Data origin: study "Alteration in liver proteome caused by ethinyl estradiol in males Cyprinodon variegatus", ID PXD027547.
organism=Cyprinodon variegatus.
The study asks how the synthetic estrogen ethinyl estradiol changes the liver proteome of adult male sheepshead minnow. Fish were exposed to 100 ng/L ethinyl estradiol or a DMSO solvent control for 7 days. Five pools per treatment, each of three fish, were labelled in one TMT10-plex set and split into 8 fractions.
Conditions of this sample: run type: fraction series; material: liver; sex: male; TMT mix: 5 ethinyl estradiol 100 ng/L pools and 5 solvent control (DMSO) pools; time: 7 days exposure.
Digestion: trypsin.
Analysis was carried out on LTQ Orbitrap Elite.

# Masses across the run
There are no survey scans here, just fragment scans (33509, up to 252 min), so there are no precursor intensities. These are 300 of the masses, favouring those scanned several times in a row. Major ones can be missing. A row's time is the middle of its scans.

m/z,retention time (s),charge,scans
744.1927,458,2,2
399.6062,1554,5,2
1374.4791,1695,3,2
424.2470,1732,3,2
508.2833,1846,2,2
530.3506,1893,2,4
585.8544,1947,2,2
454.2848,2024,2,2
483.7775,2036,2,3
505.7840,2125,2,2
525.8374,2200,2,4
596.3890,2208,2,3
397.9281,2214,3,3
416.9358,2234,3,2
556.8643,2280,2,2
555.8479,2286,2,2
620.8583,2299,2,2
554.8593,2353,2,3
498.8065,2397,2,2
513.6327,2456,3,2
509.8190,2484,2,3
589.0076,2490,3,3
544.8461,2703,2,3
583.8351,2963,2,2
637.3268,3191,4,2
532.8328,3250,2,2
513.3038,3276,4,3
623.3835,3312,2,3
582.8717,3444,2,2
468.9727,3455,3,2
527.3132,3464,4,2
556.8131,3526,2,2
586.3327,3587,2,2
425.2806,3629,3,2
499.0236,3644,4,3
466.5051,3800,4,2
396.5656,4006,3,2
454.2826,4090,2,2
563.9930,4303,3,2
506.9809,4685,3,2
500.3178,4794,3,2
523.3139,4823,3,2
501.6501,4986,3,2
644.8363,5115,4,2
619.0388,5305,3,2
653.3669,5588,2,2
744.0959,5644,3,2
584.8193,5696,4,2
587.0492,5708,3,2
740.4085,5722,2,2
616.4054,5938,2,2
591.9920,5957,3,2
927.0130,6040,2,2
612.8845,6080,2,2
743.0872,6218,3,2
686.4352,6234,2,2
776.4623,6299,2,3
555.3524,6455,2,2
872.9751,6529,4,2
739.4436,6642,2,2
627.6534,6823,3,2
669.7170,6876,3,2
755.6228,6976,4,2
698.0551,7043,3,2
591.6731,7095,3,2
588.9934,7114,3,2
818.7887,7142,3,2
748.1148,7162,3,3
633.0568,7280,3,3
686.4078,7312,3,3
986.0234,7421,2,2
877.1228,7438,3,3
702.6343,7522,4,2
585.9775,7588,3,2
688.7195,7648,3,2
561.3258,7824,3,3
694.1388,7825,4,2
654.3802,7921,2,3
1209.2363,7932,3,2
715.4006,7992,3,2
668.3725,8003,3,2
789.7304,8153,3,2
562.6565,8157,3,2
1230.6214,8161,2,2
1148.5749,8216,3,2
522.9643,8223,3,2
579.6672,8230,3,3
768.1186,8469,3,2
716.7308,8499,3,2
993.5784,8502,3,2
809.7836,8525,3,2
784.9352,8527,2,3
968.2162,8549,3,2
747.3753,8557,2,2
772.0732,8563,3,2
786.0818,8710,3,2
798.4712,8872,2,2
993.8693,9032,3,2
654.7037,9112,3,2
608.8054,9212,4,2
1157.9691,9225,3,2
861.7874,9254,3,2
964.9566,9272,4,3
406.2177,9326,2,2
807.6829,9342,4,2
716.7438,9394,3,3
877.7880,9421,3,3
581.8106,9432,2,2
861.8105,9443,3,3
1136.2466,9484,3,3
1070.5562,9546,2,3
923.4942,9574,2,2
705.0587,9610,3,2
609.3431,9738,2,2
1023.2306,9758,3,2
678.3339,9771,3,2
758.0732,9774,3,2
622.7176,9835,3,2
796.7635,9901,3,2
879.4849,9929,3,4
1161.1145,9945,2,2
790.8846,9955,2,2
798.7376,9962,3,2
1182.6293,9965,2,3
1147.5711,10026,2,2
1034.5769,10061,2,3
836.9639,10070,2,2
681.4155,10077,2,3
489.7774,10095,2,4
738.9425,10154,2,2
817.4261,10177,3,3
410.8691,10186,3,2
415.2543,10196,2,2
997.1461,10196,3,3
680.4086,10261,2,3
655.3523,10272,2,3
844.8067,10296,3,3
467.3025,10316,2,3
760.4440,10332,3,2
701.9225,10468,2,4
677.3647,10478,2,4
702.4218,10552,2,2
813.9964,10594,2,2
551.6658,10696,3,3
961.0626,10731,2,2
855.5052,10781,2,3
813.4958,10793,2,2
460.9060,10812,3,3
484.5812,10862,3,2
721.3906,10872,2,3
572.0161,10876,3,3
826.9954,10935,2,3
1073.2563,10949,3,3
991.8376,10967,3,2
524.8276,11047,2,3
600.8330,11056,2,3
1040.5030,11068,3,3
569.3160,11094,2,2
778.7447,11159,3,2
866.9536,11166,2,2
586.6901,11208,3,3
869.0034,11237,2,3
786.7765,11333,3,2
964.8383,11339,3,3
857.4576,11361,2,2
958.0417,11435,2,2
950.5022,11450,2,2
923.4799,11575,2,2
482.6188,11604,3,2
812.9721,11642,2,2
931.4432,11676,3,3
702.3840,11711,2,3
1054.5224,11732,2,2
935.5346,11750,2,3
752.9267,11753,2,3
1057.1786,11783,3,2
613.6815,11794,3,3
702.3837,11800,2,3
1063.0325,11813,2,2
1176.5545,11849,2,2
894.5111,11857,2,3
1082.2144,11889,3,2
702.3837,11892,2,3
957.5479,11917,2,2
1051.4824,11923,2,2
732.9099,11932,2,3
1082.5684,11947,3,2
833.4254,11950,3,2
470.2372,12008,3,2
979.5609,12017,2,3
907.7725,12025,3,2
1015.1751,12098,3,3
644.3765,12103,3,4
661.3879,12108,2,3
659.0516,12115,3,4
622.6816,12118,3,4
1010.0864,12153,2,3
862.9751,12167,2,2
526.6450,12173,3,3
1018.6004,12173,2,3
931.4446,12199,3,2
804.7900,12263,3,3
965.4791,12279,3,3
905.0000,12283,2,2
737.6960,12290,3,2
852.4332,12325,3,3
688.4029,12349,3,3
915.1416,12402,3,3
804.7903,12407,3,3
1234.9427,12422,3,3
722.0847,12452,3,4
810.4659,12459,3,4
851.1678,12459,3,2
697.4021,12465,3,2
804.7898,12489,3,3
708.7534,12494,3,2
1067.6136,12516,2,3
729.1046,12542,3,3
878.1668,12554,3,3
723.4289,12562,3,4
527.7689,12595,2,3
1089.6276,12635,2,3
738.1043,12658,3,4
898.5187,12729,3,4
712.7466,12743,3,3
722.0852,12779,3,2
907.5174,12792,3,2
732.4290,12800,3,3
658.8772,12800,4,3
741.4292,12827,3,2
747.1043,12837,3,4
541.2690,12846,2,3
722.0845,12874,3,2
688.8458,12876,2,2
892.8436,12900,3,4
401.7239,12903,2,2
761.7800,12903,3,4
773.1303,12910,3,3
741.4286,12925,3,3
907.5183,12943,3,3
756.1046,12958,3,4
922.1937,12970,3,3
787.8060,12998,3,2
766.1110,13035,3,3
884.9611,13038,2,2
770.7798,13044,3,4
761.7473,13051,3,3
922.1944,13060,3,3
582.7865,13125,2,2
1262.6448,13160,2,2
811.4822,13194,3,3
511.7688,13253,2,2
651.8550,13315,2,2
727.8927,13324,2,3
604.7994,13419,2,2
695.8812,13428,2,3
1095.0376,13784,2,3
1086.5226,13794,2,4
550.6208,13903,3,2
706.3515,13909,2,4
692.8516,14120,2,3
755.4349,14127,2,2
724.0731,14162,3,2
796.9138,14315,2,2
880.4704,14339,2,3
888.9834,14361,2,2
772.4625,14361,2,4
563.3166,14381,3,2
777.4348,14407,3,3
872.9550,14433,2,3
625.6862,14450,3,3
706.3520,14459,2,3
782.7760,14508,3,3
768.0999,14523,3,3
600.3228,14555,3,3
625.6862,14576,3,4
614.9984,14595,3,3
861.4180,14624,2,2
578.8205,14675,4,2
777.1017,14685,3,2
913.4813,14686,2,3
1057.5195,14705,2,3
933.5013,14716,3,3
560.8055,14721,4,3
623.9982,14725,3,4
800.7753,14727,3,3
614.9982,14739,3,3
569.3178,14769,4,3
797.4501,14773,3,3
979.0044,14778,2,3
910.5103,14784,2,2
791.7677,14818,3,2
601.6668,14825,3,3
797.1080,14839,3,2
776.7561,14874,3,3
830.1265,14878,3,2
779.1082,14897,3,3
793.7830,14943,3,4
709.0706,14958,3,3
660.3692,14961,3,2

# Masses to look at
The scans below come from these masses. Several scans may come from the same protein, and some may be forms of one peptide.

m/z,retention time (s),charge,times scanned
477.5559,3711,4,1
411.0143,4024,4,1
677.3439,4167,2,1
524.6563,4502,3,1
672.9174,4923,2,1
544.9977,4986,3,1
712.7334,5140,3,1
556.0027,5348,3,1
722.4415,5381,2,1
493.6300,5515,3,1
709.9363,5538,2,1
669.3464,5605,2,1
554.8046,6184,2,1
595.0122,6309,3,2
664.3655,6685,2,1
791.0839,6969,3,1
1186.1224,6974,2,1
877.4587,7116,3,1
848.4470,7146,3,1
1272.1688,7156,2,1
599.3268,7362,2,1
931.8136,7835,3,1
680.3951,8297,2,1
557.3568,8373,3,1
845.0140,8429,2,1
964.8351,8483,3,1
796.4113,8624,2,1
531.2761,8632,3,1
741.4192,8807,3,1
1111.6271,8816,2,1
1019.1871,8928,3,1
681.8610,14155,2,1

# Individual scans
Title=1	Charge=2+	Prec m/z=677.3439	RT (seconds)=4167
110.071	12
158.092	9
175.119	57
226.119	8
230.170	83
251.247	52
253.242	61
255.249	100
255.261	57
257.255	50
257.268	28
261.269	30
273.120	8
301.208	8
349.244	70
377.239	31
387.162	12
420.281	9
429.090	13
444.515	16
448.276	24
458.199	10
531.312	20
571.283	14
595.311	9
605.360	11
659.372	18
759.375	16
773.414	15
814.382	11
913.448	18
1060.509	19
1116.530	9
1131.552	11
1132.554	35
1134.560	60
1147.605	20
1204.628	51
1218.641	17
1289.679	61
Best match: [+229.1629]-FAM[+15.9949]QNLNDR
Probability: 99%
From: Keratin 18a, tandem duplicate 1 (A0A3Q2DAG1) (or a close relative)
Ion assignments:
175.12 → y1 +R
759.38 → y6
377.24 → b1 +[+229.1629]-F
448.28 → b2 +A
595.31 → b3 +M[+15.9949]
158.09 → y1-NH3
273.12 → y2-NH3
387.16 → y3-NH3
913.45 → y8-CH4SO
531.31 → b3-CH4SO
659.37 → b4-CH4SO
773.41 → b5-CH4SO
349.24 → a1
420.28 → a2
230.17 → whole tag

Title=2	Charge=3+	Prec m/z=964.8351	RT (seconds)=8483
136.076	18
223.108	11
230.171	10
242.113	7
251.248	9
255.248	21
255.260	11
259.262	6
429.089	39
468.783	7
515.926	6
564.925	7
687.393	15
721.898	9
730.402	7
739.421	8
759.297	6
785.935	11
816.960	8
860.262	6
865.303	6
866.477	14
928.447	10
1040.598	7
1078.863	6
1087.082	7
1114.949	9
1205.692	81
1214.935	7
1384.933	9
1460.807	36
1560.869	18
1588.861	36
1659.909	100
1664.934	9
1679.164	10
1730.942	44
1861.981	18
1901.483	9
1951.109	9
Best match: [+229.1629]-GEYK[+229.1629]PATPASQAAMQSLYTASYV
Probability: 90%
From: Fructose-bisphosphate aldolase (A0A3Q2GRH8)
Ion assignments:
468.78 → b4^2
1205.69 → b7 +PAT
687.39 → b9^2 +PA
1460.81 → b10 +S
1588.86 → b11 +Q
1659.91 → b12 +A
1730.94 → b13 +A
1861.98 → b14 +M
721.90 → b10-H2O^2
785.94 → b11-H2O^2
1087.08 → b17-NH3^2
1560.87 → a11
136.08 → imm(Y)
230.17 → whole tag

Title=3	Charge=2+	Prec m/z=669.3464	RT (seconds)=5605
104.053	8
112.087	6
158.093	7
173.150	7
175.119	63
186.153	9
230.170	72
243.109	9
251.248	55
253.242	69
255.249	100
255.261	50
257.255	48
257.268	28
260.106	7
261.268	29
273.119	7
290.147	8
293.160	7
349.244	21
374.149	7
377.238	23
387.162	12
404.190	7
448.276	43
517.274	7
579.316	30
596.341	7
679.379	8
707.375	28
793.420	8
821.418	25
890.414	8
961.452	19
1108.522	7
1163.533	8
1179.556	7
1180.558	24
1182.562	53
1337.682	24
Compared with scan 1, the neutral mass is about 15.99 Da lighter. Recurring here: scan 1's b1, b2 and y1. Moved by the same mass: that scan's b3 to 579.32.
Best match: [+229.1629]-FAMQNLNDR
Probability: 99%
From: Keratin 18a, tandem duplicate 1 (A0A3Q2DAG1) (or a close relative)
Ion assignments:
175.12 → y1 +R
290.15 → y2 +D
404.19 → y3 +N
517.27 → y4 +L
890.41 → y7 +MQN
961.45 → y8 +A
377.24 → b1 +[+229.1629]-F
448.28 → b2 +A
579.32 → b3 +M
707.38 → b4 +Q
821.42 → b5 +N
158.09 → y1-NH3
273.12 → y2-NH3
387.16 → y3-NH3
349.24 → a1
679.38 → a4
793.42 → a5
1337.68 → prec
374.15 → int(MQN)
104.05 → imm(M)
112.09 → imm(R-NH3)
230.17 → whole tag

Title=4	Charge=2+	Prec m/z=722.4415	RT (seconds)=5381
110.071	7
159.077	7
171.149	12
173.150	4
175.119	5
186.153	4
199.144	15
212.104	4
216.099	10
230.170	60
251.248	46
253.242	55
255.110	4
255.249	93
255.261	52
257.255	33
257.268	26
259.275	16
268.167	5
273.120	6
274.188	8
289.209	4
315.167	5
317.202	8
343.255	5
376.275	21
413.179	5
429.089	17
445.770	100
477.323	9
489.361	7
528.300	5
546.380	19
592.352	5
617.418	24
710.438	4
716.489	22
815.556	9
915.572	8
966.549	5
Best match: VVSAGSQVVAGLK[+229.1629]
Probability: 99%
From: Cystatin-like (A0A3Q2DQA3)
Ion assignments:
376.28 → y1 +K[+229.1629]
489.36 → y2 +L
546.38 → y3 +G
617.42 → y4 +A
716.49 → y5 +V
815.56 → y6 +V
199.14 → b2 +VV
268.17 → b3-H2O
171.15 → a2
230.17 → whole tag

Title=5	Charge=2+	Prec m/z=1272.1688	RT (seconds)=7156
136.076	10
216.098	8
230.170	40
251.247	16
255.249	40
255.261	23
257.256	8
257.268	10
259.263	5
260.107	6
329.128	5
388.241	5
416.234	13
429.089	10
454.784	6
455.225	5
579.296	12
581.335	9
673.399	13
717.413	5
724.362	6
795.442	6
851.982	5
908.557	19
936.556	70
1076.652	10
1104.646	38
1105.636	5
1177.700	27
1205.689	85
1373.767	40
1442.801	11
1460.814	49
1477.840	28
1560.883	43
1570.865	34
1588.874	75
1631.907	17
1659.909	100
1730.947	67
Relative to scan 2, the neutral mass is about 349.16 Da lighter. Shared peaks include scan 2's b7, b10, b11, b12 and b13.
Best match: [+229.1629]-GEYK[+229.1629]PATPASQAAMQSLYTA
Probability: 99%
From: Fructose-bisphosphate aldolase (A0A3Q2GRH8)
Ion assignments:
416.23 → b2 +[+229.1629]-GE
579.30 → b3 +Y
936.56 → b4 +K[+229.1629]
1104.65 → b6 +PA
1205.69 → b7 +T
1460.81 → b10 +PAS
1588.87 → b11 +Q
1659.91 → b12 +A
1730.95 → b13 +A
1442.80 → b10-H2O
1570.87 → b11-H2O
388.24 → a2
908.56 → a4
1076.65 → a6
1177.70 → a7
1560.88 → a11
1631.91 → a12
216.10 → int(SQ)
260.11 → int(MQ)
455.23 → int(PASQA)
136.08 → imm(Y)
230.17 → whole tag

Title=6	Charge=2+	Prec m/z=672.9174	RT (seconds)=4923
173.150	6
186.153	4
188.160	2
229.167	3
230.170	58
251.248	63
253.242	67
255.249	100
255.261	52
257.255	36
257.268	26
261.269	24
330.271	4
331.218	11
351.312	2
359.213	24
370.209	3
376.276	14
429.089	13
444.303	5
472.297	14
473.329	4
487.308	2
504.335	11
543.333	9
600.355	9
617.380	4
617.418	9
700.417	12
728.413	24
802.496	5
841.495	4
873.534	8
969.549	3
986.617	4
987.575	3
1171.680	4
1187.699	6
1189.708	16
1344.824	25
Best match: [+229.1629]-ELAGQIQK[+229.1629]
Probability: 99%
From: RNA helicase (A0A3Q2GDK4)
Ion assignments:
376.28 → y1 +K[+229.1629]
504.34 → y2 +Q
617.42 → y3 +I
802.50 → y5 +GQ
873.53 → y6 +A
986.62 → y7 +L
359.21 → b1 +[+229.1629]-E
472.30 → b2 +L
543.33 → b3 +A
600.36 → b4 +G
728.41 → b5 +Q
841.50 → b6 +I
969.55 → b7 +Q
487.31 → y2-NH3
331.22 → a1
444.30 → a2
700.42 → a5
1344.82 → prec
370.21 → int(QIQ)
230.17 → whole tag

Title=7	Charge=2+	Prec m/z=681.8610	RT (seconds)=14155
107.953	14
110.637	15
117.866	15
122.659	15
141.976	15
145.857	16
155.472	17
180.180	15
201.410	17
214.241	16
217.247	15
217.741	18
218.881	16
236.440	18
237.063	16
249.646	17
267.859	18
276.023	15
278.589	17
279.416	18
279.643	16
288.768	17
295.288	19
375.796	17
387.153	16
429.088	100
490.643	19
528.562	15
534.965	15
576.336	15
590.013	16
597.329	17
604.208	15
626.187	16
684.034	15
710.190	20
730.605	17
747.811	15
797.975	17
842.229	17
Best match: no confident match

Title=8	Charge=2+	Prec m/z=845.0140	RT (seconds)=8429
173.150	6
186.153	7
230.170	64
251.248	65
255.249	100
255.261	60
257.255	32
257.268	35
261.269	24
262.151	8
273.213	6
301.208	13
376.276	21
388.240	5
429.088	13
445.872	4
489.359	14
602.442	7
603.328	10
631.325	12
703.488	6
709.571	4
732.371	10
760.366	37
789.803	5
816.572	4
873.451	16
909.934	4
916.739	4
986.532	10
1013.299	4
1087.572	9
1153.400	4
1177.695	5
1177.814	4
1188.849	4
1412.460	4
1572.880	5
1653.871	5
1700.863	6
Best match: [+229.1629]-ASNEEILTILK[+229.1629]
Probability: 99%
From: Nuclear cap binding protein subunit 1 (A0A3Q2DZX5)
Ion assignments:
376.28 → y1 +K[+229.1629]
489.36 → y2 +L
602.44 → y3 +I
703.49 → y4 +T
816.57 → y5 +L
301.21 → b1 +[+229.1629]-A
388.24 → b2 +S
631.33 → b4 +NE
760.37 → b5 +E
873.45 → b6 +I
986.53 → b7 +L
1087.57 → b8 +T
273.21 → a1
603.33 → a4
732.37 → a5
230.17 → whole tag

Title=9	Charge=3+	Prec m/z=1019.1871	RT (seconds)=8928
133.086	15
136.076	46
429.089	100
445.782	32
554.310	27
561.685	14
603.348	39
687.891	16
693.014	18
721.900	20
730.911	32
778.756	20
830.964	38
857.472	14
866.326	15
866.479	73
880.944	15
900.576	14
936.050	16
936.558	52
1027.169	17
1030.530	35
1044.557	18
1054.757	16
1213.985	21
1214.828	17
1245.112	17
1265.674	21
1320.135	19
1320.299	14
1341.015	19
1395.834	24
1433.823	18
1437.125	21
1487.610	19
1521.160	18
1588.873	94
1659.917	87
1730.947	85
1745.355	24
Against scan 2, this peptide measures about 163.06 Da heavier. The peaks in common include scan 2's b11, b12 and b13.
Best match: [+229.1629]-GEYK[+229.1629]PATPASQAAMQSLYTASYVY
Probability: 90%
From: Fructose-bisphosphate aldolase (A0A3Q2GRH8)
Ion assignments:
936.56 → b4
603.35 → b7^2 +PAT
730.91 → b10^2 +PAS
1588.87 → b11 +Q
1659.92 → b12 +A
1730.95 → b13 +A
721.90 → b10-H2O^2
857.47 → b13-NH3^2
1030.53 → b16-NH3^2
136.08 → imm(Y)

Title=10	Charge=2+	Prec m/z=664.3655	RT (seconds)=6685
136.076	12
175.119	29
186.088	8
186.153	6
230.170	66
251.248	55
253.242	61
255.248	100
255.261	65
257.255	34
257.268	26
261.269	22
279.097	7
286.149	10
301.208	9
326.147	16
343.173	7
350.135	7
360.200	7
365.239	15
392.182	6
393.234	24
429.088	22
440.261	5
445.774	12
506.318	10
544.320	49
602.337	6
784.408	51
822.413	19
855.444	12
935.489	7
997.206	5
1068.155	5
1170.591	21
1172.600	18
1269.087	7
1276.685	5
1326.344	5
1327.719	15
Best match: [+229.1629]-YIYDALGQR
Probability: 99%
From: Ependymin-2-like (A0A3Q2FR96)
Ion assignments:
175.12 → y1 +R
360.20 → y3 +GQ
544.32 → y5 +AL
822.41 → y7 +YD
935.49 → y8 +I
393.23 → b1 +[+229.1629]-Y
506.32 → b2 +I
784.41 → b4 +YD
855.44 → b5 +A
286.15 → y2-NH3
343.17 → y3-NH3
365.24 → a1
1327.72 → prec
350.14 → int(YDA)
392.18 → int(IYD)
136.08 → imm(Y)
230.17 → whole tag

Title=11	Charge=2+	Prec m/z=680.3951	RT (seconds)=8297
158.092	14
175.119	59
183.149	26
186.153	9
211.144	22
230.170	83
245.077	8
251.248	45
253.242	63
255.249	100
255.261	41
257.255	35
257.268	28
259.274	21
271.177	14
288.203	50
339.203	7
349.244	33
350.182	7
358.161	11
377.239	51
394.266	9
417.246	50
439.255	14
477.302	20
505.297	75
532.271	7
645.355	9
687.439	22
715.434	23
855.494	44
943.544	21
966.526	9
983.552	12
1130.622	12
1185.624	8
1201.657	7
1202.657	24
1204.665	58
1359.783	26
Best match: [+229.1629]-FQPIIDELR
Probability: 99%
From: Keratin 18a, tandem duplicate 1 (A0A3Q2DAG1) (or a close relative)
Ion assignments:
175.12 → y1 +R
288.20 → y2 +L
417.25 → y3 +E
532.27 → y4 +D
645.36 → y5 +I
855.49 → y7 +PI
983.55 → y8 +Q
377.24 → b1 +[+229.1629]-F
505.30 → b2 +Q
715.43 → b4 +PI
943.54 → b6 +ID
158.09 → y1-NH3
271.18 → y2-NH3
966.53 → y8-NH3
349.24 → a1
477.30 → a2
687.44 → a4
1359.78 → prec
183.15 → int(PI-CO)
211.14 → int(PI)
245.08 → int(DE)
339.20 → int(QPI)
358.16 → int(IDE)
439.26 → int(PIID)
230.17 → whole tag

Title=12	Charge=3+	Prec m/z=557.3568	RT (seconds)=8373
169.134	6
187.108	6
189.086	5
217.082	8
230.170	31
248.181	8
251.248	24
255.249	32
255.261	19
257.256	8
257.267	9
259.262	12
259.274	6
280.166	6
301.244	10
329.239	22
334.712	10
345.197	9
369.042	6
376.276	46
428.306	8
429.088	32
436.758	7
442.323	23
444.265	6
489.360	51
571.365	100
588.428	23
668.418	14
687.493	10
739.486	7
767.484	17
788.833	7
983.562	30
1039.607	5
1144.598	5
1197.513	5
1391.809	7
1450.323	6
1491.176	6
Best match: [+229.1629]-VLEPVTDVVIK[+229.1629]
Probability: 99%
From: Carcinoembryonic antigen-related cell adhesion molecule 5-like (A0A3Q2FIH0)
Ion assignments:
376.28 → y1 +K[+229.1629]
489.36 → y2 +I
588.43 → y3 +V
687.49 → y4 +V
329.24 → b1 +[+229.1629]-V
442.32 → b2 +L
571.37 → b3 +E
668.42 → b4 +P
767.48 → b5 +V
983.56 → b7 +TD
301.24 → a1
189.09 → int(TD-CO)
217.08 → int(TD)
230.17 → whole tag

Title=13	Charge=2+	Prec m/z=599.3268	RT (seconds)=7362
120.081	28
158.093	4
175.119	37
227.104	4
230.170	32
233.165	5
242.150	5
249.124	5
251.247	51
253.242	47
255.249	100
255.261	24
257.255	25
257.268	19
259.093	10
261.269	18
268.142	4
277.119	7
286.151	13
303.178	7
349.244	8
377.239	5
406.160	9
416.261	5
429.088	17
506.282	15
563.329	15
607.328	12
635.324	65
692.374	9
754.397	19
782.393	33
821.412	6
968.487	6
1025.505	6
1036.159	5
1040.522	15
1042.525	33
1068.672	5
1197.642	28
Best match: [+229.1629]-FEEFQLR
Probability: 80%
Also possible: [+229.1629]-FEEFLQR (15%)
The order of two neighbouring residues is in doubt.
From: RBR-type E3 ubiquitin transferase (A0A3Q2DK08), if the peptide is right
Ion assignments (top candidate):
175.12 → y1 +R
416.26 → y3 +QL
563.33 → y4 +F
692.37 → y5 +E
821.41 → y6 +E
377.24 → b1 +[+229.1629]-F
506.28 → b2 +E
635.32 → b3 +E
782.39 → b4 +F
158.09 → y1-NH3
349.24 → a1
607.33 → a3
754.40 → a4
1197.64 → prec
406.16 → int(EEF)
120.08 → imm(F)
230.17 → whole tag

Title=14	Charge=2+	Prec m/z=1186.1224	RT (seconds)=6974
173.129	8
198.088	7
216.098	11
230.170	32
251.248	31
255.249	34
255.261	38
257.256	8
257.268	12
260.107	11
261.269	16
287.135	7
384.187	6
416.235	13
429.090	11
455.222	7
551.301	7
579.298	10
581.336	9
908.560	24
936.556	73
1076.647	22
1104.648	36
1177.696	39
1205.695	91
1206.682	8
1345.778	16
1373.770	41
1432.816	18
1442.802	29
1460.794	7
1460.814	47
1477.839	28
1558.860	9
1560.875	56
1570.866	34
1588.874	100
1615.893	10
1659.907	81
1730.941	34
Against scan 5, this peptide measures about 172.09 Da lighter. The peaks in common include that scan's b3, b4, b6, b7, b10, b11, b12 and b13.
Best match: [+229.1629]-GEYK[+229.1629]PATPASQAAMQSLY
Probability: 99%
From: Fructose-bisphosphate aldolase (A0A3Q2GRH8)
Ion assignments:
416.24 → b2 +[+229.1629]-GE
579.30 → b3 +Y
936.56 → b4 +K[+229.1629]
1104.65 → b6 +PA
1205.70 → b7 +T
1373.77 → b9 +PA
1460.81 → b10 +S
1588.87 → b11 +Q
1659.91 → b12 +A
1730.94 → b13 +A
1442.80 → b10-H2O
1570.87 → b11-H2O
551.30 → a3
908.56 → a4
1076.65 → a6
1177.70 → a7
1432.82 → a10
1560.88 → a11
198.09 → int(SQ-H2O)
216.10 → int(SQ)
260.11 → int(MQ)
287.14 → int(ASQ)
384.19 → int(PASQ)
455.22 → int(PASQA)
230.17 → whole tag

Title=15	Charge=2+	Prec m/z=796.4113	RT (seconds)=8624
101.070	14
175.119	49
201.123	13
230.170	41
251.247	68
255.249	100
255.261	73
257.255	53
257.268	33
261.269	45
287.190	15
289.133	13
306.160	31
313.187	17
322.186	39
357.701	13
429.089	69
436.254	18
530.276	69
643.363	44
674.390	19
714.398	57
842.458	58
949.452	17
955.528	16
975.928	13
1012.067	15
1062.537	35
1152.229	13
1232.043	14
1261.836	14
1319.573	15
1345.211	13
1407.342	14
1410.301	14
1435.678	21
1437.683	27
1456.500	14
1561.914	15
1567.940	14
Best match: [+229.1629]-GQDLAQIMAEMR
Probability: 99%
From: Keratin 18a, tandem duplicate 1 (A0A3Q2DAG1) (or a close relative)
Ion assignments:
175.12 → y1 +R
306.16 → y2 +M
949.45 → y8
1062.54 → y9 +L
287.19 → b1 +[+229.1629]-G
530.28 → b3 +QD
643.36 → b4 +L
714.40 → b5 +A
842.46 → b6 +Q
955.53 → b7 +I
289.13 → y2-NH3
313.19 → int(LAQ)
101.07 → imm(Q)
230.17 → whole tag

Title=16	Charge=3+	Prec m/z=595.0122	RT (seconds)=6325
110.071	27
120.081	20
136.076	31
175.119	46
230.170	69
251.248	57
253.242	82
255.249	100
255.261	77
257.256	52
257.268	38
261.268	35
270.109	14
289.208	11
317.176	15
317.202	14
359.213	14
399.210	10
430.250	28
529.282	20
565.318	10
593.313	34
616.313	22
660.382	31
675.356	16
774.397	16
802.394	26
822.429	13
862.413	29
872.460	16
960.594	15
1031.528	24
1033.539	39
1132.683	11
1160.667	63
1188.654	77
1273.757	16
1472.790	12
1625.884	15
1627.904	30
Best match: [+229.1629]-MK[+229.1629]LEAEIATYR
Probability: 90%
From: Keratin 18a, tandem duplicate 1 (A0A3Q2DAG1) (or a close relative)
Ion assignments:
175.12 → y1 +R
960.59 → b4
1160.67 → b6 +AE
1273.76 → b7 +I
1132.68 → a6
136.08 → imm(Y)
230.17 → whole tag

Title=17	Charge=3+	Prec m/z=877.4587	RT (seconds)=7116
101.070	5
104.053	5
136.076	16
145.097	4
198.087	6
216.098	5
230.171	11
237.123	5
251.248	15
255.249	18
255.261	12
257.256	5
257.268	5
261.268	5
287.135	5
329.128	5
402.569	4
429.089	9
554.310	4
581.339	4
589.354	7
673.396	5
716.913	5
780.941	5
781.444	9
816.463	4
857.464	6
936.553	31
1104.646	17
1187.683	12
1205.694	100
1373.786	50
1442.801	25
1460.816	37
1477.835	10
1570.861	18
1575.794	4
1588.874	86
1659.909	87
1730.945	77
Compared with scan 5, the neutral mass is about 87.03 Da heavier. Shared peaks include scan 5's b4, b6, b7, b10, b11, b12 and b13.
Best match: [+229.1629]-GEYK[+229.1629]PATPASQAAMQSLYTAS
Probability: 90%
From: Fructose-bisphosphate aldolase (A0A3Q2GRH8)
Ion assignments:
936.55 → b4
1104.65 → b6 +PA
1205.69 → b7 +T
1373.79 → b9 +PA
1460.82 → b10 +S
1588.87 → b11 +Q
1659.91 → b12 +A
1730.95 → b13 +A
1187.68 → b7-H2O
1442.80 → b10-H2O
1570.86 → b11-H2O
857.46 → b13-NH3^2
198.09 → int(SQ-H2O)
216.10 → int(SQ)
287.14 → int(ASQ)
101.07 → imm(Q)
104.05 → imm(M)
136.08 → imm(Y)
230.17 → whole tag

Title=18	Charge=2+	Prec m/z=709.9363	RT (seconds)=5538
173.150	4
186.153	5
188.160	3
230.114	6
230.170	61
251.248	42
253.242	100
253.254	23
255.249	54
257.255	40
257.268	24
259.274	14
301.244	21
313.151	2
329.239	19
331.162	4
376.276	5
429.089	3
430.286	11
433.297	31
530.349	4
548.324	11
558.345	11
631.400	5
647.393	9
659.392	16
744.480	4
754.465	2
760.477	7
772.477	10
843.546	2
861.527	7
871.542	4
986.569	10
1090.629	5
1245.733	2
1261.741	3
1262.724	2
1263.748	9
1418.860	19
Best match: [+229.1629]-VTQTLVDGK[+229.1629]
Probability: 99%
From: Keratin 18a, tandem duplicate 1 (A0A3Q2DAG1) (or a close relative)
Ion assignments:
376.28 → y1 +K[+229.1629]
433.30 → y2 +G
548.32 → y3 +D
647.39 → y4 +V
760.48 → y5 +L
861.53 → y6 +T
1090.63 → y8 +TQ
329.24 → b1 +[+229.1629]-V
430.29 → b2 +T
558.35 → b3 +Q
659.39 → b4 +T
772.48 → b5 +L
871.54 → b6 +V
986.57 → b7 +D
754.47 → b5-H2O
301.24 → a1
530.35 → a3
631.40 → a4
744.48 → a5
843.55 → a6
1418.86 → prec
313.15 → int(TQT-H2O)
331.16 → int(TQT)
230.17 → whole tag

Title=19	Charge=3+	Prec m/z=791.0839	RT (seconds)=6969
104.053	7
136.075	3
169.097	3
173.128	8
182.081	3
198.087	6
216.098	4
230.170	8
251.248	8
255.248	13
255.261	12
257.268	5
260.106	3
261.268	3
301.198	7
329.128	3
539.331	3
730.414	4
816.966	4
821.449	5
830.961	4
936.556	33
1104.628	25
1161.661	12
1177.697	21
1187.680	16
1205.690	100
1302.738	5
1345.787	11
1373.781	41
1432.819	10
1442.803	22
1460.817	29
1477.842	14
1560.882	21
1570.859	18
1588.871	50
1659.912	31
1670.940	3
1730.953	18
The same neutral mass as scan 14, in a different charge state and at about the same time. The peaks in common include that scan's b4, b7, b9, b10, b11, b12 and b13.
Best match: [+229.1629]-GEYK[+229.1629]PATPASQAAMQSLY
Probability: 99%
From: Fructose-bisphosphate aldolase (A0A3Q2GRH8)
Ion assignments:
182.08 → y1 +Y
936.56 → b4
1205.69 → b7 +PAT
1302.74 → b8 +P
1373.78 → b9 +A
1460.82 → b10 +S
1588.87 → b11 +Q
1659.91 → b12 +A
1730.95 → b13 +A
1187.68 → b7-H2O
1442.80 → b10-H2O
1570.86 → b11-H2O
821.45 → b12-H2O^2
1177.70 → a7
1345.79 → a9
1432.82 → a10
1560.88 → a11
169.10 → int(PA)
198.09 → int(SQ-H2O)
216.10 → int(SQ)
260.11 → int(MQ)
104.05 → imm(M)
136.08 → imm(Y)
230.17 → whole tag

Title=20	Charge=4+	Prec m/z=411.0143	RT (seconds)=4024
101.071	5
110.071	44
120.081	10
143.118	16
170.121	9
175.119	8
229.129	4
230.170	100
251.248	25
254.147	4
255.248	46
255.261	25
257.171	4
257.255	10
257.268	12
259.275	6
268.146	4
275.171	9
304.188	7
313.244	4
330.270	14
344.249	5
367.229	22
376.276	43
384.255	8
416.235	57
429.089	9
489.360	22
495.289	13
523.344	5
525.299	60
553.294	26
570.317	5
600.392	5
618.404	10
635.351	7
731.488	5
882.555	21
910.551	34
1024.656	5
Best match: [+229.1629]-AN[+0.9840]HK[+229.1629]LEIK[+229.1629]
Probability: 98%
From: Keratin 18a, tandem duplicate 1 (A0A3Q2DAG1) (or a close relative)
Ion assignments:
376.28 → y1 +K[+229.1629]
489.36 → y2 +I
618.40 → y3 +E
731.49 → y4 +L
416.24 → b2 +[+229.1629]-AN[+0.9840]
553.29 → b3 +H
910.55 → b4 +K[+229.1629]
304.19 → b4^3
600.39 → y3-H2O
268.15 → b3-H2O^2
525.30 → a3
882.56 → a4
110.07 → imm(H)
230.17 → whole tag

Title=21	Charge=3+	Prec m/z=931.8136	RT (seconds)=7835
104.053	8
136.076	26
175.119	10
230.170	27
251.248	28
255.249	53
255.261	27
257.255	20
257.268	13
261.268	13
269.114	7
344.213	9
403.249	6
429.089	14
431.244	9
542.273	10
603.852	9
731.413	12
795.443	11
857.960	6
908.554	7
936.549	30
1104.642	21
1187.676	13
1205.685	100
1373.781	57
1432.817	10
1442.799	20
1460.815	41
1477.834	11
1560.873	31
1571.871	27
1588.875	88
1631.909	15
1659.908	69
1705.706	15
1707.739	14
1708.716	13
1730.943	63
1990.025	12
Compared with scan 2, this peptide measures about 99.06 Da lighter. Recurring here: scan 2's b7, b10, b11, b12 and b13.
Best match: [+229.1629]-GEYK[+229.1629]PATPASQAAMQSLYTASY
Probability: 90%
From: Fructose-bisphosphate aldolase (A0A3Q2GRH8)
Ion assignments:
269.11 → y2 +SY
936.55 → b4
1104.64 → b6 +PA
1205.69 → b7 +T
1373.78 → b9 +PA
1460.82 → b10 +S
1588.88 → b11 +Q
1659.91 → b12 +A
1730.94 → b13 +A
1990.03 → b15 +MQ
1187.68 → b7-H2O
1442.80 → b10-H2O
1571.87 → b11-NH3
908.55 → a4
1432.82 → a10
1560.87 → a11
1631.91 → a12
104.05 → imm(M)
136.08 → imm(Y)
230.17 → whole tag

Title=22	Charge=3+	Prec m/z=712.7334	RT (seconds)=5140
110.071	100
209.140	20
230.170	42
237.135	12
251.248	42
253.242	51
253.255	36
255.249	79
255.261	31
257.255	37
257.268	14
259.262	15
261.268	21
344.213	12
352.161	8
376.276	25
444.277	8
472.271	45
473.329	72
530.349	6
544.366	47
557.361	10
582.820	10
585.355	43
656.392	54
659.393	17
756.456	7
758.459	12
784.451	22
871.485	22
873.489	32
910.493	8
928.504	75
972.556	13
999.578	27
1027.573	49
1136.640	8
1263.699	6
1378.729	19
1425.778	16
Best match: [+229.1629]-NQIAQSGVHVDVDAPK[+229.1629]
Probability: 99%
From: Keratin 18a, tandem duplicate 1 (A0A3Q2DAG1) (or a close relative)
Ion assignments:
376.28 → y1 +K[+229.1629]
473.33 → y2 +P
544.37 → y3 +A
659.39 → y4 +D
758.46 → y5 +V
873.49 → y6 +D
972.56 → y7 +V
344.21 → b1 +[+229.1629]-N
472.27 → b2 +Q
585.36 → b3 +I
656.39 → b4 +A
784.45 → b5 +Q
871.49 → b6 +S
928.50 → b7 +G
1027.57 → b8 +V
582.82 → b9^2 +H
1263.70 → b10 +V
1378.73 → b11 +D
910.49 → b7-H2O
444.28 → a2
557.36 → a3
756.46 → a5
999.58 → a8
209.14 → int(VH-CO)
237.14 → int(VH)
352.16 → int(HVD)
110.07 → imm(H)
230.17 → whole tag

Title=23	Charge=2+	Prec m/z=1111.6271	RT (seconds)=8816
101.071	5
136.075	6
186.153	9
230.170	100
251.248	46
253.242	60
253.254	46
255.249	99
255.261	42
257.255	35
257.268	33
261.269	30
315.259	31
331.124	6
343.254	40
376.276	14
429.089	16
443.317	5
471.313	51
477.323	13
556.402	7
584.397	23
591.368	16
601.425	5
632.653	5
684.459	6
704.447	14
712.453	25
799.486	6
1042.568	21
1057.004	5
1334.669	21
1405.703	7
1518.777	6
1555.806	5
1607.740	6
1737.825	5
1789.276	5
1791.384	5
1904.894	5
Best match: [+229.1629]-IQLQSQDYEALLNTK[+229.1629]
Probability: 99%
From: Keratin 18a, tandem duplicate 1 (A0A3Q2DAG1) (or a close relative)
Ion assignments:
376.28 → y1 +K[+229.1629]
477.32 → y2 +T
591.37 → y3 +N
704.45 → y4 +L
343.25 → b1 +[+229.1629]-I
471.31 → b2 +Q
584.40 → b3 +L
712.45 → b4 +Q
799.49 → b5 +S
1042.57 → b7 +QD
1334.67 → b9 +YE
1405.70 → b10 +A
1518.78 → b11 +L
315.26 → a1
443.32 → a2
556.40 → a3
684.46 → a4
331.12 → int(SQD)
101.07 → imm(Q)
136.08 → imm(Y)
230.17 → whole tag

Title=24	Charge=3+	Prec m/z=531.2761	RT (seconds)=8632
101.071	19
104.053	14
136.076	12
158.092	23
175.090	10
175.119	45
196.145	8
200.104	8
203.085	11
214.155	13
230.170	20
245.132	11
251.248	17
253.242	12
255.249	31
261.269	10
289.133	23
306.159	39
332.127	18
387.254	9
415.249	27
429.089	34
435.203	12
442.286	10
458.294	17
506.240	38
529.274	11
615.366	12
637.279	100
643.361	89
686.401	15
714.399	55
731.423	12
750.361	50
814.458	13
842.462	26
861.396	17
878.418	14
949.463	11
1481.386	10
Same neutral mass as scan 15, at another charge and at about the same time. Shared peaks include scan 15's b4, b5, b6, y1, y2 and y8.
Best match: [+229.1629]-GQDLAQIMAEMR
Probability: 99%
From: Keratin 18a, tandem duplicate 1 (A0A3Q2DAG1) (or a close relative)
Ion assignments:
175.12 → y1 +R
306.16 → y2 +M
435.20 → y3 +E
506.24 → y4 +A
637.28 → y5 +M
750.36 → y6 +I
878.42 → y7 +Q
949.46 → y8 +A
415.25 → b2 +[+229.1629]-GQ
643.36 → b4 +DL
714.40 → b5 +A
842.46 → b6 +Q
158.09 → y1-NH3
289.13 → y2-NH3
861.40 → y7-NH3
387.25 → a2
615.37 → a4
686.40 → a5
814.46 → a6
175.09 → int(MA-CO)
200.10 → int(AQ)
203.09 → int(MA)
245.13 → int(IM)
332.13 → int(MAE)
101.07 → imm(Q)
104.05 → imm(M)
230.17 → whole tag

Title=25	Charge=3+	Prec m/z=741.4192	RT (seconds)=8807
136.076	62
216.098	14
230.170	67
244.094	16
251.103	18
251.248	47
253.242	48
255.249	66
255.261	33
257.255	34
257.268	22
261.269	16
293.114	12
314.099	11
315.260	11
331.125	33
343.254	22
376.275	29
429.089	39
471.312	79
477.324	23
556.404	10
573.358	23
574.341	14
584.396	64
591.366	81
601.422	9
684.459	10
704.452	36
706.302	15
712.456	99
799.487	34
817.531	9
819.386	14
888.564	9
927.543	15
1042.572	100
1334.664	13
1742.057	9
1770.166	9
The same neutral mass as scan 23, in a different charge state and at about the same time. The peaks in common include scan 23's b3, b4, b5, b7, y1, y2, y3 and y4.
Best match: [+229.1629]-IQLQSQDYEALLNTK[+229.1629]
Probability: 99%
From: Keratin 18a, tandem duplicate 1 (A0A3Q2DAG1) (or a close relative)
Ion assignments:
376.28 → y1 +K[+229.1629]
477.32 → y2 +T
591.37 → y3 +N
704.45 → y4 +L
817.53 → y5 +L
888.56 → y6 +A
343.25 → b1 +[+229.1629]-I
471.31 → b2 +Q
584.40 → b3 +L
712.46 → b4 +Q
799.49 → b5 +S
927.54 → b6 +Q
1042.57 → b7 +D
573.36 → y3-H2O
574.34 → y3-NH3
315.26 → a1
556.40 → a3
684.46 → a4
216.10 → int(QS)
244.09 → int(QD)
293.11 → int(YE)
331.13 → int(SQD)
136.08 → imm(Y)
230.17 → whole tag

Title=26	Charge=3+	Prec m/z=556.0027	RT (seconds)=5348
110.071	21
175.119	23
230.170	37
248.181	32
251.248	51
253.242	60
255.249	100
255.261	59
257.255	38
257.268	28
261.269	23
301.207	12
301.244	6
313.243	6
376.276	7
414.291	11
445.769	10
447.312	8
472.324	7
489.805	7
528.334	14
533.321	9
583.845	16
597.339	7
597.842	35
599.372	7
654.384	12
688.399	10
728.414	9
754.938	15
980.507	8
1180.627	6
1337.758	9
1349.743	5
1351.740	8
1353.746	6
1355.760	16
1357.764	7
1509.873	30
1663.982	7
Best match: [+229.1629]-VK[+229.1629]YESELAIR
Probability: 99%
From: Keratin 18a, tandem duplicate 1 (A0A3Q2DAG1) (or a close relative)
Ion assignments:
175.12 → y1 +R
472.32 → y4 +LAI
688.40 → y6 +SE
980.51 → y8 +YE
1337.76 → y9 +K[+229.1629]
489.81 → b4^2
533.32 → b5^2 +S
597.84 → b6^2 +E
654.38 → b7^2 +L
301.24 → a1
230.17 → whole tag

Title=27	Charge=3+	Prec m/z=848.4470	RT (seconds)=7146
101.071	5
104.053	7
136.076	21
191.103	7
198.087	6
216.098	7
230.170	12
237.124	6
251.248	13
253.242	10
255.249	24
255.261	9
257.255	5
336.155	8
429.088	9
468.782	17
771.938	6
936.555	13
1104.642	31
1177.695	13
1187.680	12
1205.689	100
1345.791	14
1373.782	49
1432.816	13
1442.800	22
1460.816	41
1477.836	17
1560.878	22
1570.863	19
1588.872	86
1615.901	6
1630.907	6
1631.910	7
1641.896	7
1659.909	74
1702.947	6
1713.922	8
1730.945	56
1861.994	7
Same neutral mass as scan 5, in a different charge state and at about the same time. Recurring here: scan 5's b4, b6, b7, b10, b11, b12 and b13.
Best match: [+229.1629]-GEYK[+229.1629]PATPASQAAMQSLYTA
Probability: 99%
From: Fructose-bisphosphate aldolase (A0A3Q2GRH8)
Ion assignments:
191.10 → y2 +TA
936.56 → b4
468.78 → b4^2
1104.64 → b6 +PA
1205.69 → b7 +T
1373.78 → b9 +PA
1460.82 → b10 +S
1588.87 → b11 +Q
1659.91 → b12 +A
1730.95 → b13 +A
1861.99 → b14 +M
336.16 → y3-H2O
1187.68 → b7-H2O
1442.80 → b10-H2O
1570.86 → b11-H2O
1641.90 → b12-H2O
1713.92 → b13-NH3
1177.70 → a7
1345.79 → a9
1432.82 → a10
1560.88 → a11
1631.91 → a12
1702.95 → a13
198.09 → int(SQ-H2O)
216.10 → int(SQ)
101.07 → imm(Q)
104.05 → imm(M)
136.08 → imm(Y)
230.17 → whole tag

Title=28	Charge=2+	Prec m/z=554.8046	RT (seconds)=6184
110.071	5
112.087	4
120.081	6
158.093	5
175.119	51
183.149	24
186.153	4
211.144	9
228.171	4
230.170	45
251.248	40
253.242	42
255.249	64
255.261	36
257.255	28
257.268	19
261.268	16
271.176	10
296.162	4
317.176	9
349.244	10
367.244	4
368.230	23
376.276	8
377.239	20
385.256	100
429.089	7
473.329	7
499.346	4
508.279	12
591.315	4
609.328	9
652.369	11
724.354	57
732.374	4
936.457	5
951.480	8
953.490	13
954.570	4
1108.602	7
Best match: [+229.1629]-FMTDPIR
Probability: 99%
From: RNA helicase (A0A3Q2GDK4)
Ion assignments:
175.12 → y1 +R
385.26 → y3 +PI
732.37 → y6 +MTD
377.24 → b1 +[+229.1629]-F
508.28 → b2 +M
609.33 → b3 +T
724.35 → b4 +D
158.09 → y1-NH3
271.18 → y2-NH3
367.24 → y3-H2O
368.23 → y3-NH3
591.32 → b3-H2O
349.24 → a1
1108.60 → prec
183.15 → int(PI-CO)
211.14 → int(PI)
112.09 → imm(R-NH3)
120.08 → imm(F)
230.17 → whole tag

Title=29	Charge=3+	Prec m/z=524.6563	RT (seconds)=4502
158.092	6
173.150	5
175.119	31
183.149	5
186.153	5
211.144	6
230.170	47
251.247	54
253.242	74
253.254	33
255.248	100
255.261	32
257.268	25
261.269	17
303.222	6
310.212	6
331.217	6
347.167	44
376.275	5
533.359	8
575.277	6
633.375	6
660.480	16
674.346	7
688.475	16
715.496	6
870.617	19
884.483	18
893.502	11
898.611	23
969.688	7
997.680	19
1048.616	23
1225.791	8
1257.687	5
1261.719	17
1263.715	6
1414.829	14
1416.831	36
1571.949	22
Best match: [+229.1629]-TK[+229.1629]PIVIDGDR
Probability: 99%
From: Carcinoembryonic antigen-related cell adhesion molecule 5-like (A0A3Q2FIH0)
Ion assignments:
175.12 → y1 +R
347.17 → y3 +GD
575.28 → y5 +ID
674.35 → y6 +V
884.48 → y8 +PI
331.22 → b1 +[+229.1629]-T
688.48 → b2 +K[+229.1629]
898.61 → b4 +PI
997.68 → b5 +V
1225.79 → b7 +ID
158.09 → y1-NH3
303.22 → a1
660.48 → a2
870.62 → a4
969.69 → a5
1571.95 → prec
310.21 → int(PIV)
230.17 → whole tag

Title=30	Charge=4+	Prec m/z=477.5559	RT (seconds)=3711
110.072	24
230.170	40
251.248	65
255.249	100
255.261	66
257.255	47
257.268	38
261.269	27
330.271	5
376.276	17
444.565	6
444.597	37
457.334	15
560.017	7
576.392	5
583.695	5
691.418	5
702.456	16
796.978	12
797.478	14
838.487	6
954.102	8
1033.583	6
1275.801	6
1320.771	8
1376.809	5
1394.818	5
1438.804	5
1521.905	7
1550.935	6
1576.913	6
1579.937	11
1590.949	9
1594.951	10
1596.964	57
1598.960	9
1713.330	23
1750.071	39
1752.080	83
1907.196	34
Best match: [+229.1629]-K[+229.1629]DEETLK[+229.1629]K[+229.1629]
Probability: 90%
From: RNA helicase (DDX39A, A0A3Q2CL12)
Ion assignments:
376.28 → y1 +K[+229.1629]
1320.77 → y7
702.46 → b2 +[+229.1629]-K[+229.1629]D
954.10 → prec^2
1907.20 → prec
230.17 → whole tag

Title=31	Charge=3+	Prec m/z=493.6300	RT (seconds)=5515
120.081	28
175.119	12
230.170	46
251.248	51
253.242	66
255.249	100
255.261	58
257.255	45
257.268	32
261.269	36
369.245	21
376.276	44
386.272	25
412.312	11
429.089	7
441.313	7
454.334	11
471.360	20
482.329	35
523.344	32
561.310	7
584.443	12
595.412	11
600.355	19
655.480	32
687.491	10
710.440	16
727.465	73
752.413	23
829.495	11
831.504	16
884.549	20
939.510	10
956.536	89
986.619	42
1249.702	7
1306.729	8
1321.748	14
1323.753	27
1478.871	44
Best match: [+229.1629]-RLLDGGDFK[+229.1629]
Probability: 99%
From: Keratin 18a, tandem duplicate 1 (A0A3Q2DAG1) (or a close relative)
Ion assignments:
376.28 → y1 +K[+229.1629]
523.34 → y2 +F
752.41 → y5 +GGD
386.27 → b1 +[+229.1629]-R
727.47 → b4 +LLD
956.54 → b7 +GGD
482.33 → b2-NH3
595.41 → b3-NH3
710.44 → b4-NH3
939.51 → b7-NH3
471.36 → a2
584.44 → a3
1478.87 → prec
120.08 → imm(F)
230.17 → whole tag

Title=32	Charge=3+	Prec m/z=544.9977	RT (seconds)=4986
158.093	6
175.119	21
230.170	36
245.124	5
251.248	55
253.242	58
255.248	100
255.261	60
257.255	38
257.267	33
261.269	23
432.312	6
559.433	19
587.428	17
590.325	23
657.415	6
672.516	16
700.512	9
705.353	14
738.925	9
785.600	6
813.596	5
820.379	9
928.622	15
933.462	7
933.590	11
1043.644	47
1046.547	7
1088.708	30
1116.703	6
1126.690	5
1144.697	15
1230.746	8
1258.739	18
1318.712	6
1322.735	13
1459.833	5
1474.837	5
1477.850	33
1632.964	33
Best match: [+229.1629]-K[+229.1629]LIDDTNLSR
Probability: 99%
From: Keratin 18a, tandem duplicate 1 (A0A3Q2DAG1) (or a close relative)
Ion assignments:
175.12 → y1 +R
590.33 → y5
705.35 → y6 +D
820.38 → y7 +D
933.46 → y8 +I
1046.55 → y9 +L
587.43 → b1 +[+229.1629]-K[+229.1629]
700.51 → b2 +L
813.60 → b3 +I
928.62 → b4 +D
1043.64 → b5 +D
1144.70 → b6 +T
1258.74 → b7 +N
158.09 → y1-NH3
245.12 → y2-NH3
1126.69 → b6-H2O
559.43 → a1
672.52 → a2
785.60 → a3
1116.70 → a6
1230.75 → a7
1632.96 → prec
230.17 → whole tag

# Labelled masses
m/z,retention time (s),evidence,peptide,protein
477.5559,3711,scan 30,[+229.1629]-K[+229.1629]DEETLK[+229.1629]K[+229.1629],DDX39A
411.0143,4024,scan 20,[+229.1629]-AN[+0.9840]HK[+229.1629]LEIK[+229.1629],"Keratin 18a, tandem duplicate 1 (A0A3Q2DAG1) (or a close relative)"
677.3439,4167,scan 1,[+229.1629]-FAM[+15.9949]QNLNDR,"Keratin 18a, tandem duplicate 1 (A0A3Q2DAG1) (or a close relative)"
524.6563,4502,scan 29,[+229.1629]-TK[+229.1629]PIVIDGDR,Carcinoembryonic antigen-related cell adhesion molecule 5-like (A0A3Q2FIH0)
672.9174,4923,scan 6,[+229.1629]-ELAGQIQK[+229.1629],RNA helicase (A0A3Q2GDK4)
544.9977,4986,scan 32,[+229.1629]-K[+229.1629]LIDDTNLSR,"Keratin 18a, tandem duplicate 1 (A0A3Q2DAG1) (or a close relative)"
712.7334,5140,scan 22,[+229.1629]-NQIAQSGVHVDVDAPK[+229.1629],"Keratin 18a, tandem duplicate 1 (A0A3Q2DAG1) (or a close relative)"
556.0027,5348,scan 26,[+229.1629]-VK[+229.1629]YESELAIR,"Keratin 18a, tandem duplicate 1 (A0A3Q2DAG1) (or a close relative)"
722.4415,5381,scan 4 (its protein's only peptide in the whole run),VVSAGSQVVAGLK[+229.1629],Cystatin-like (A0A3Q2DQA3) (rests on one peptide)
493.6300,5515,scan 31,[+229.1629]-RLLDGGDFK[+229.1629],"Keratin 18a, tandem duplicate 1 (A0A3Q2DAG1) (or a close relative)"
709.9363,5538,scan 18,[+229.1629]-VTQTLVDGK[+229.1629],"Keratin 18a, tandem duplicate 1 (A0A3Q2DAG1) (or a close relative)"
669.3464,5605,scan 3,[+229.1629]-FAMQNLNDR,"Keratin 18a, tandem duplicate 1 (A0A3Q2DAG1) (or a close relative)"
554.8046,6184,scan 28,[+229.1629]-FMTDPIR,RNA helicase (A0A3Q2GDK4)
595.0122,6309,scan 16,[+229.1629]-MK[+229.1629]LEAEIATYR,"Keratin 18a, tandem duplicate 1 (A0A3Q2DAG1) (or a close relative)"
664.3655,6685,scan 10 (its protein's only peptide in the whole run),[+229.1629]-YIYDALGQR,Ependymin-2-like (A0A3Q2FR96) (rests on one peptide)
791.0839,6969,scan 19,[+229.1629]-GEYK[+229.1629]PATPASQAAMQSLY,Fructose-bisphosphate aldolase (A0A3Q2GRH8)
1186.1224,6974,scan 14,[+229.1629]-GEYK[+229.1629]PATPASQAAMQSLY,Fructose-bisphosphate aldolase (A0A3Q2GRH8)
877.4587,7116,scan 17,[+229.1629]-GEYK[+229.1629]PATPASQAAMQSLYTAS,Fructose-bisphosphate aldolase (A0A3Q2GRH8)
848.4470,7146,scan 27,[+229.1629]-GEYK[+229.1629]PATPASQAAMQSLYTA,Fructose-bisphosphate aldolase (A0A3Q2GRH8)
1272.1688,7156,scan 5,[+229.1629]-GEYK[+229.1629]PATPASQAAMQSLYTA,Fructose-bisphosphate aldolase (A0A3Q2GRH8)
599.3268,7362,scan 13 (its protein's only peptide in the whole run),[+229.1629]-FEEFQLR (uncertain),"RBR-type E3 ubiquitin transferase (A0A3Q2DK08), if the peptide is right (rests on one peptide)"
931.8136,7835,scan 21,[+229.1629]-GEYK[+229.1629]PATPASQAAMQSLYTASY,Fructose-bisphosphate aldolase (A0A3Q2GRH8)
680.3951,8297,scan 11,[+229.1629]-FQPIIDELR,"Keratin 18a, tandem duplicate 1 (A0A3Q2DAG1) (or a close relative)"
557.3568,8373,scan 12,[+229.1629]-VLEPVTDVVIK[+229.1629],Carcinoembryonic antigen-related cell adhesion molecule 5-like (A0A3Q2FIH0)
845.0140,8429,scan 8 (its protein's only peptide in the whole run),[+229.1629]-ASNEEILTILK[+229.1629],Nuclear cap binding protein subunit 1 (A0A3Q2DZX5) (rests on one peptide)
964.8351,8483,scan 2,[+229.1629]-GEYK[+229.1629]PATPASQAAMQSLYTASYV,Fructose-bisphosphate aldolase (A0A3Q2GRH8)
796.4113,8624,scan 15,[+229.1629]-GQDLAQIMAEMR,"Keratin 18a, tandem duplicate 1 (A0A3Q2DAG1) (or a close relative)"
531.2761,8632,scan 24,[+229.1629]-GQDLAQIMAEMR,"Keratin 18a, tandem duplicate 1 (A0A3Q2DAG1) (or a close relative)"
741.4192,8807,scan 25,[+229.1629]-IQLQSQDYEALLNTK[+229.1629],"Keratin 18a, tandem duplicate 1 (A0A3Q2DAG1) (or a close relative)"
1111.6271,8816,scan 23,[+229.1629]-IQLQSQDYEALLNTK[+229.1629],"Keratin 18a, tandem duplicate 1 (A0A3Q2DAG1) (or a close relative)"
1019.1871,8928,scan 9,[+229.1629]-GEYK[+229.1629]PATPASQAAMQSLYTASYVY,Fructose-bisphosphate aldolase (A0A3Q2GRH8)
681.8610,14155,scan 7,unassigned,-

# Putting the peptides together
- Scans 1, 3, 11, 15, 16, 18, 20, 22, 23, 24, 25, 26, 31 and 32: 11 peptides of Keratin 18a, tandem duplicate 1 (A0A3Q2DAG1). These scans cover residues 88-96, 110-117, 135-143, 172-181, 193-202, 232-259, 362-396 and 415-423 of its 434 residues.
- Scans 2, 5, 9, 14, 17, 19, 21 and 27: 6 peptides of Fructose-bisphosphate aldolase (A0A3Q2GRH8). These scans cover residues 341-364 of its 364 residues.
- Scans 6 and 28: 2 peptides of RNA helicase (A0A3Q2GDK4). These scans cover residues 112-119 and 227-233 of its 406 residues.
- Scans 12 and 29: 2 peptides of Carcinoembryonic antigen-related cell adhesion molecule 5-like (A0A3Q2FIH0). These scans cover residues 116-126 and 158-167 of its 530 residues.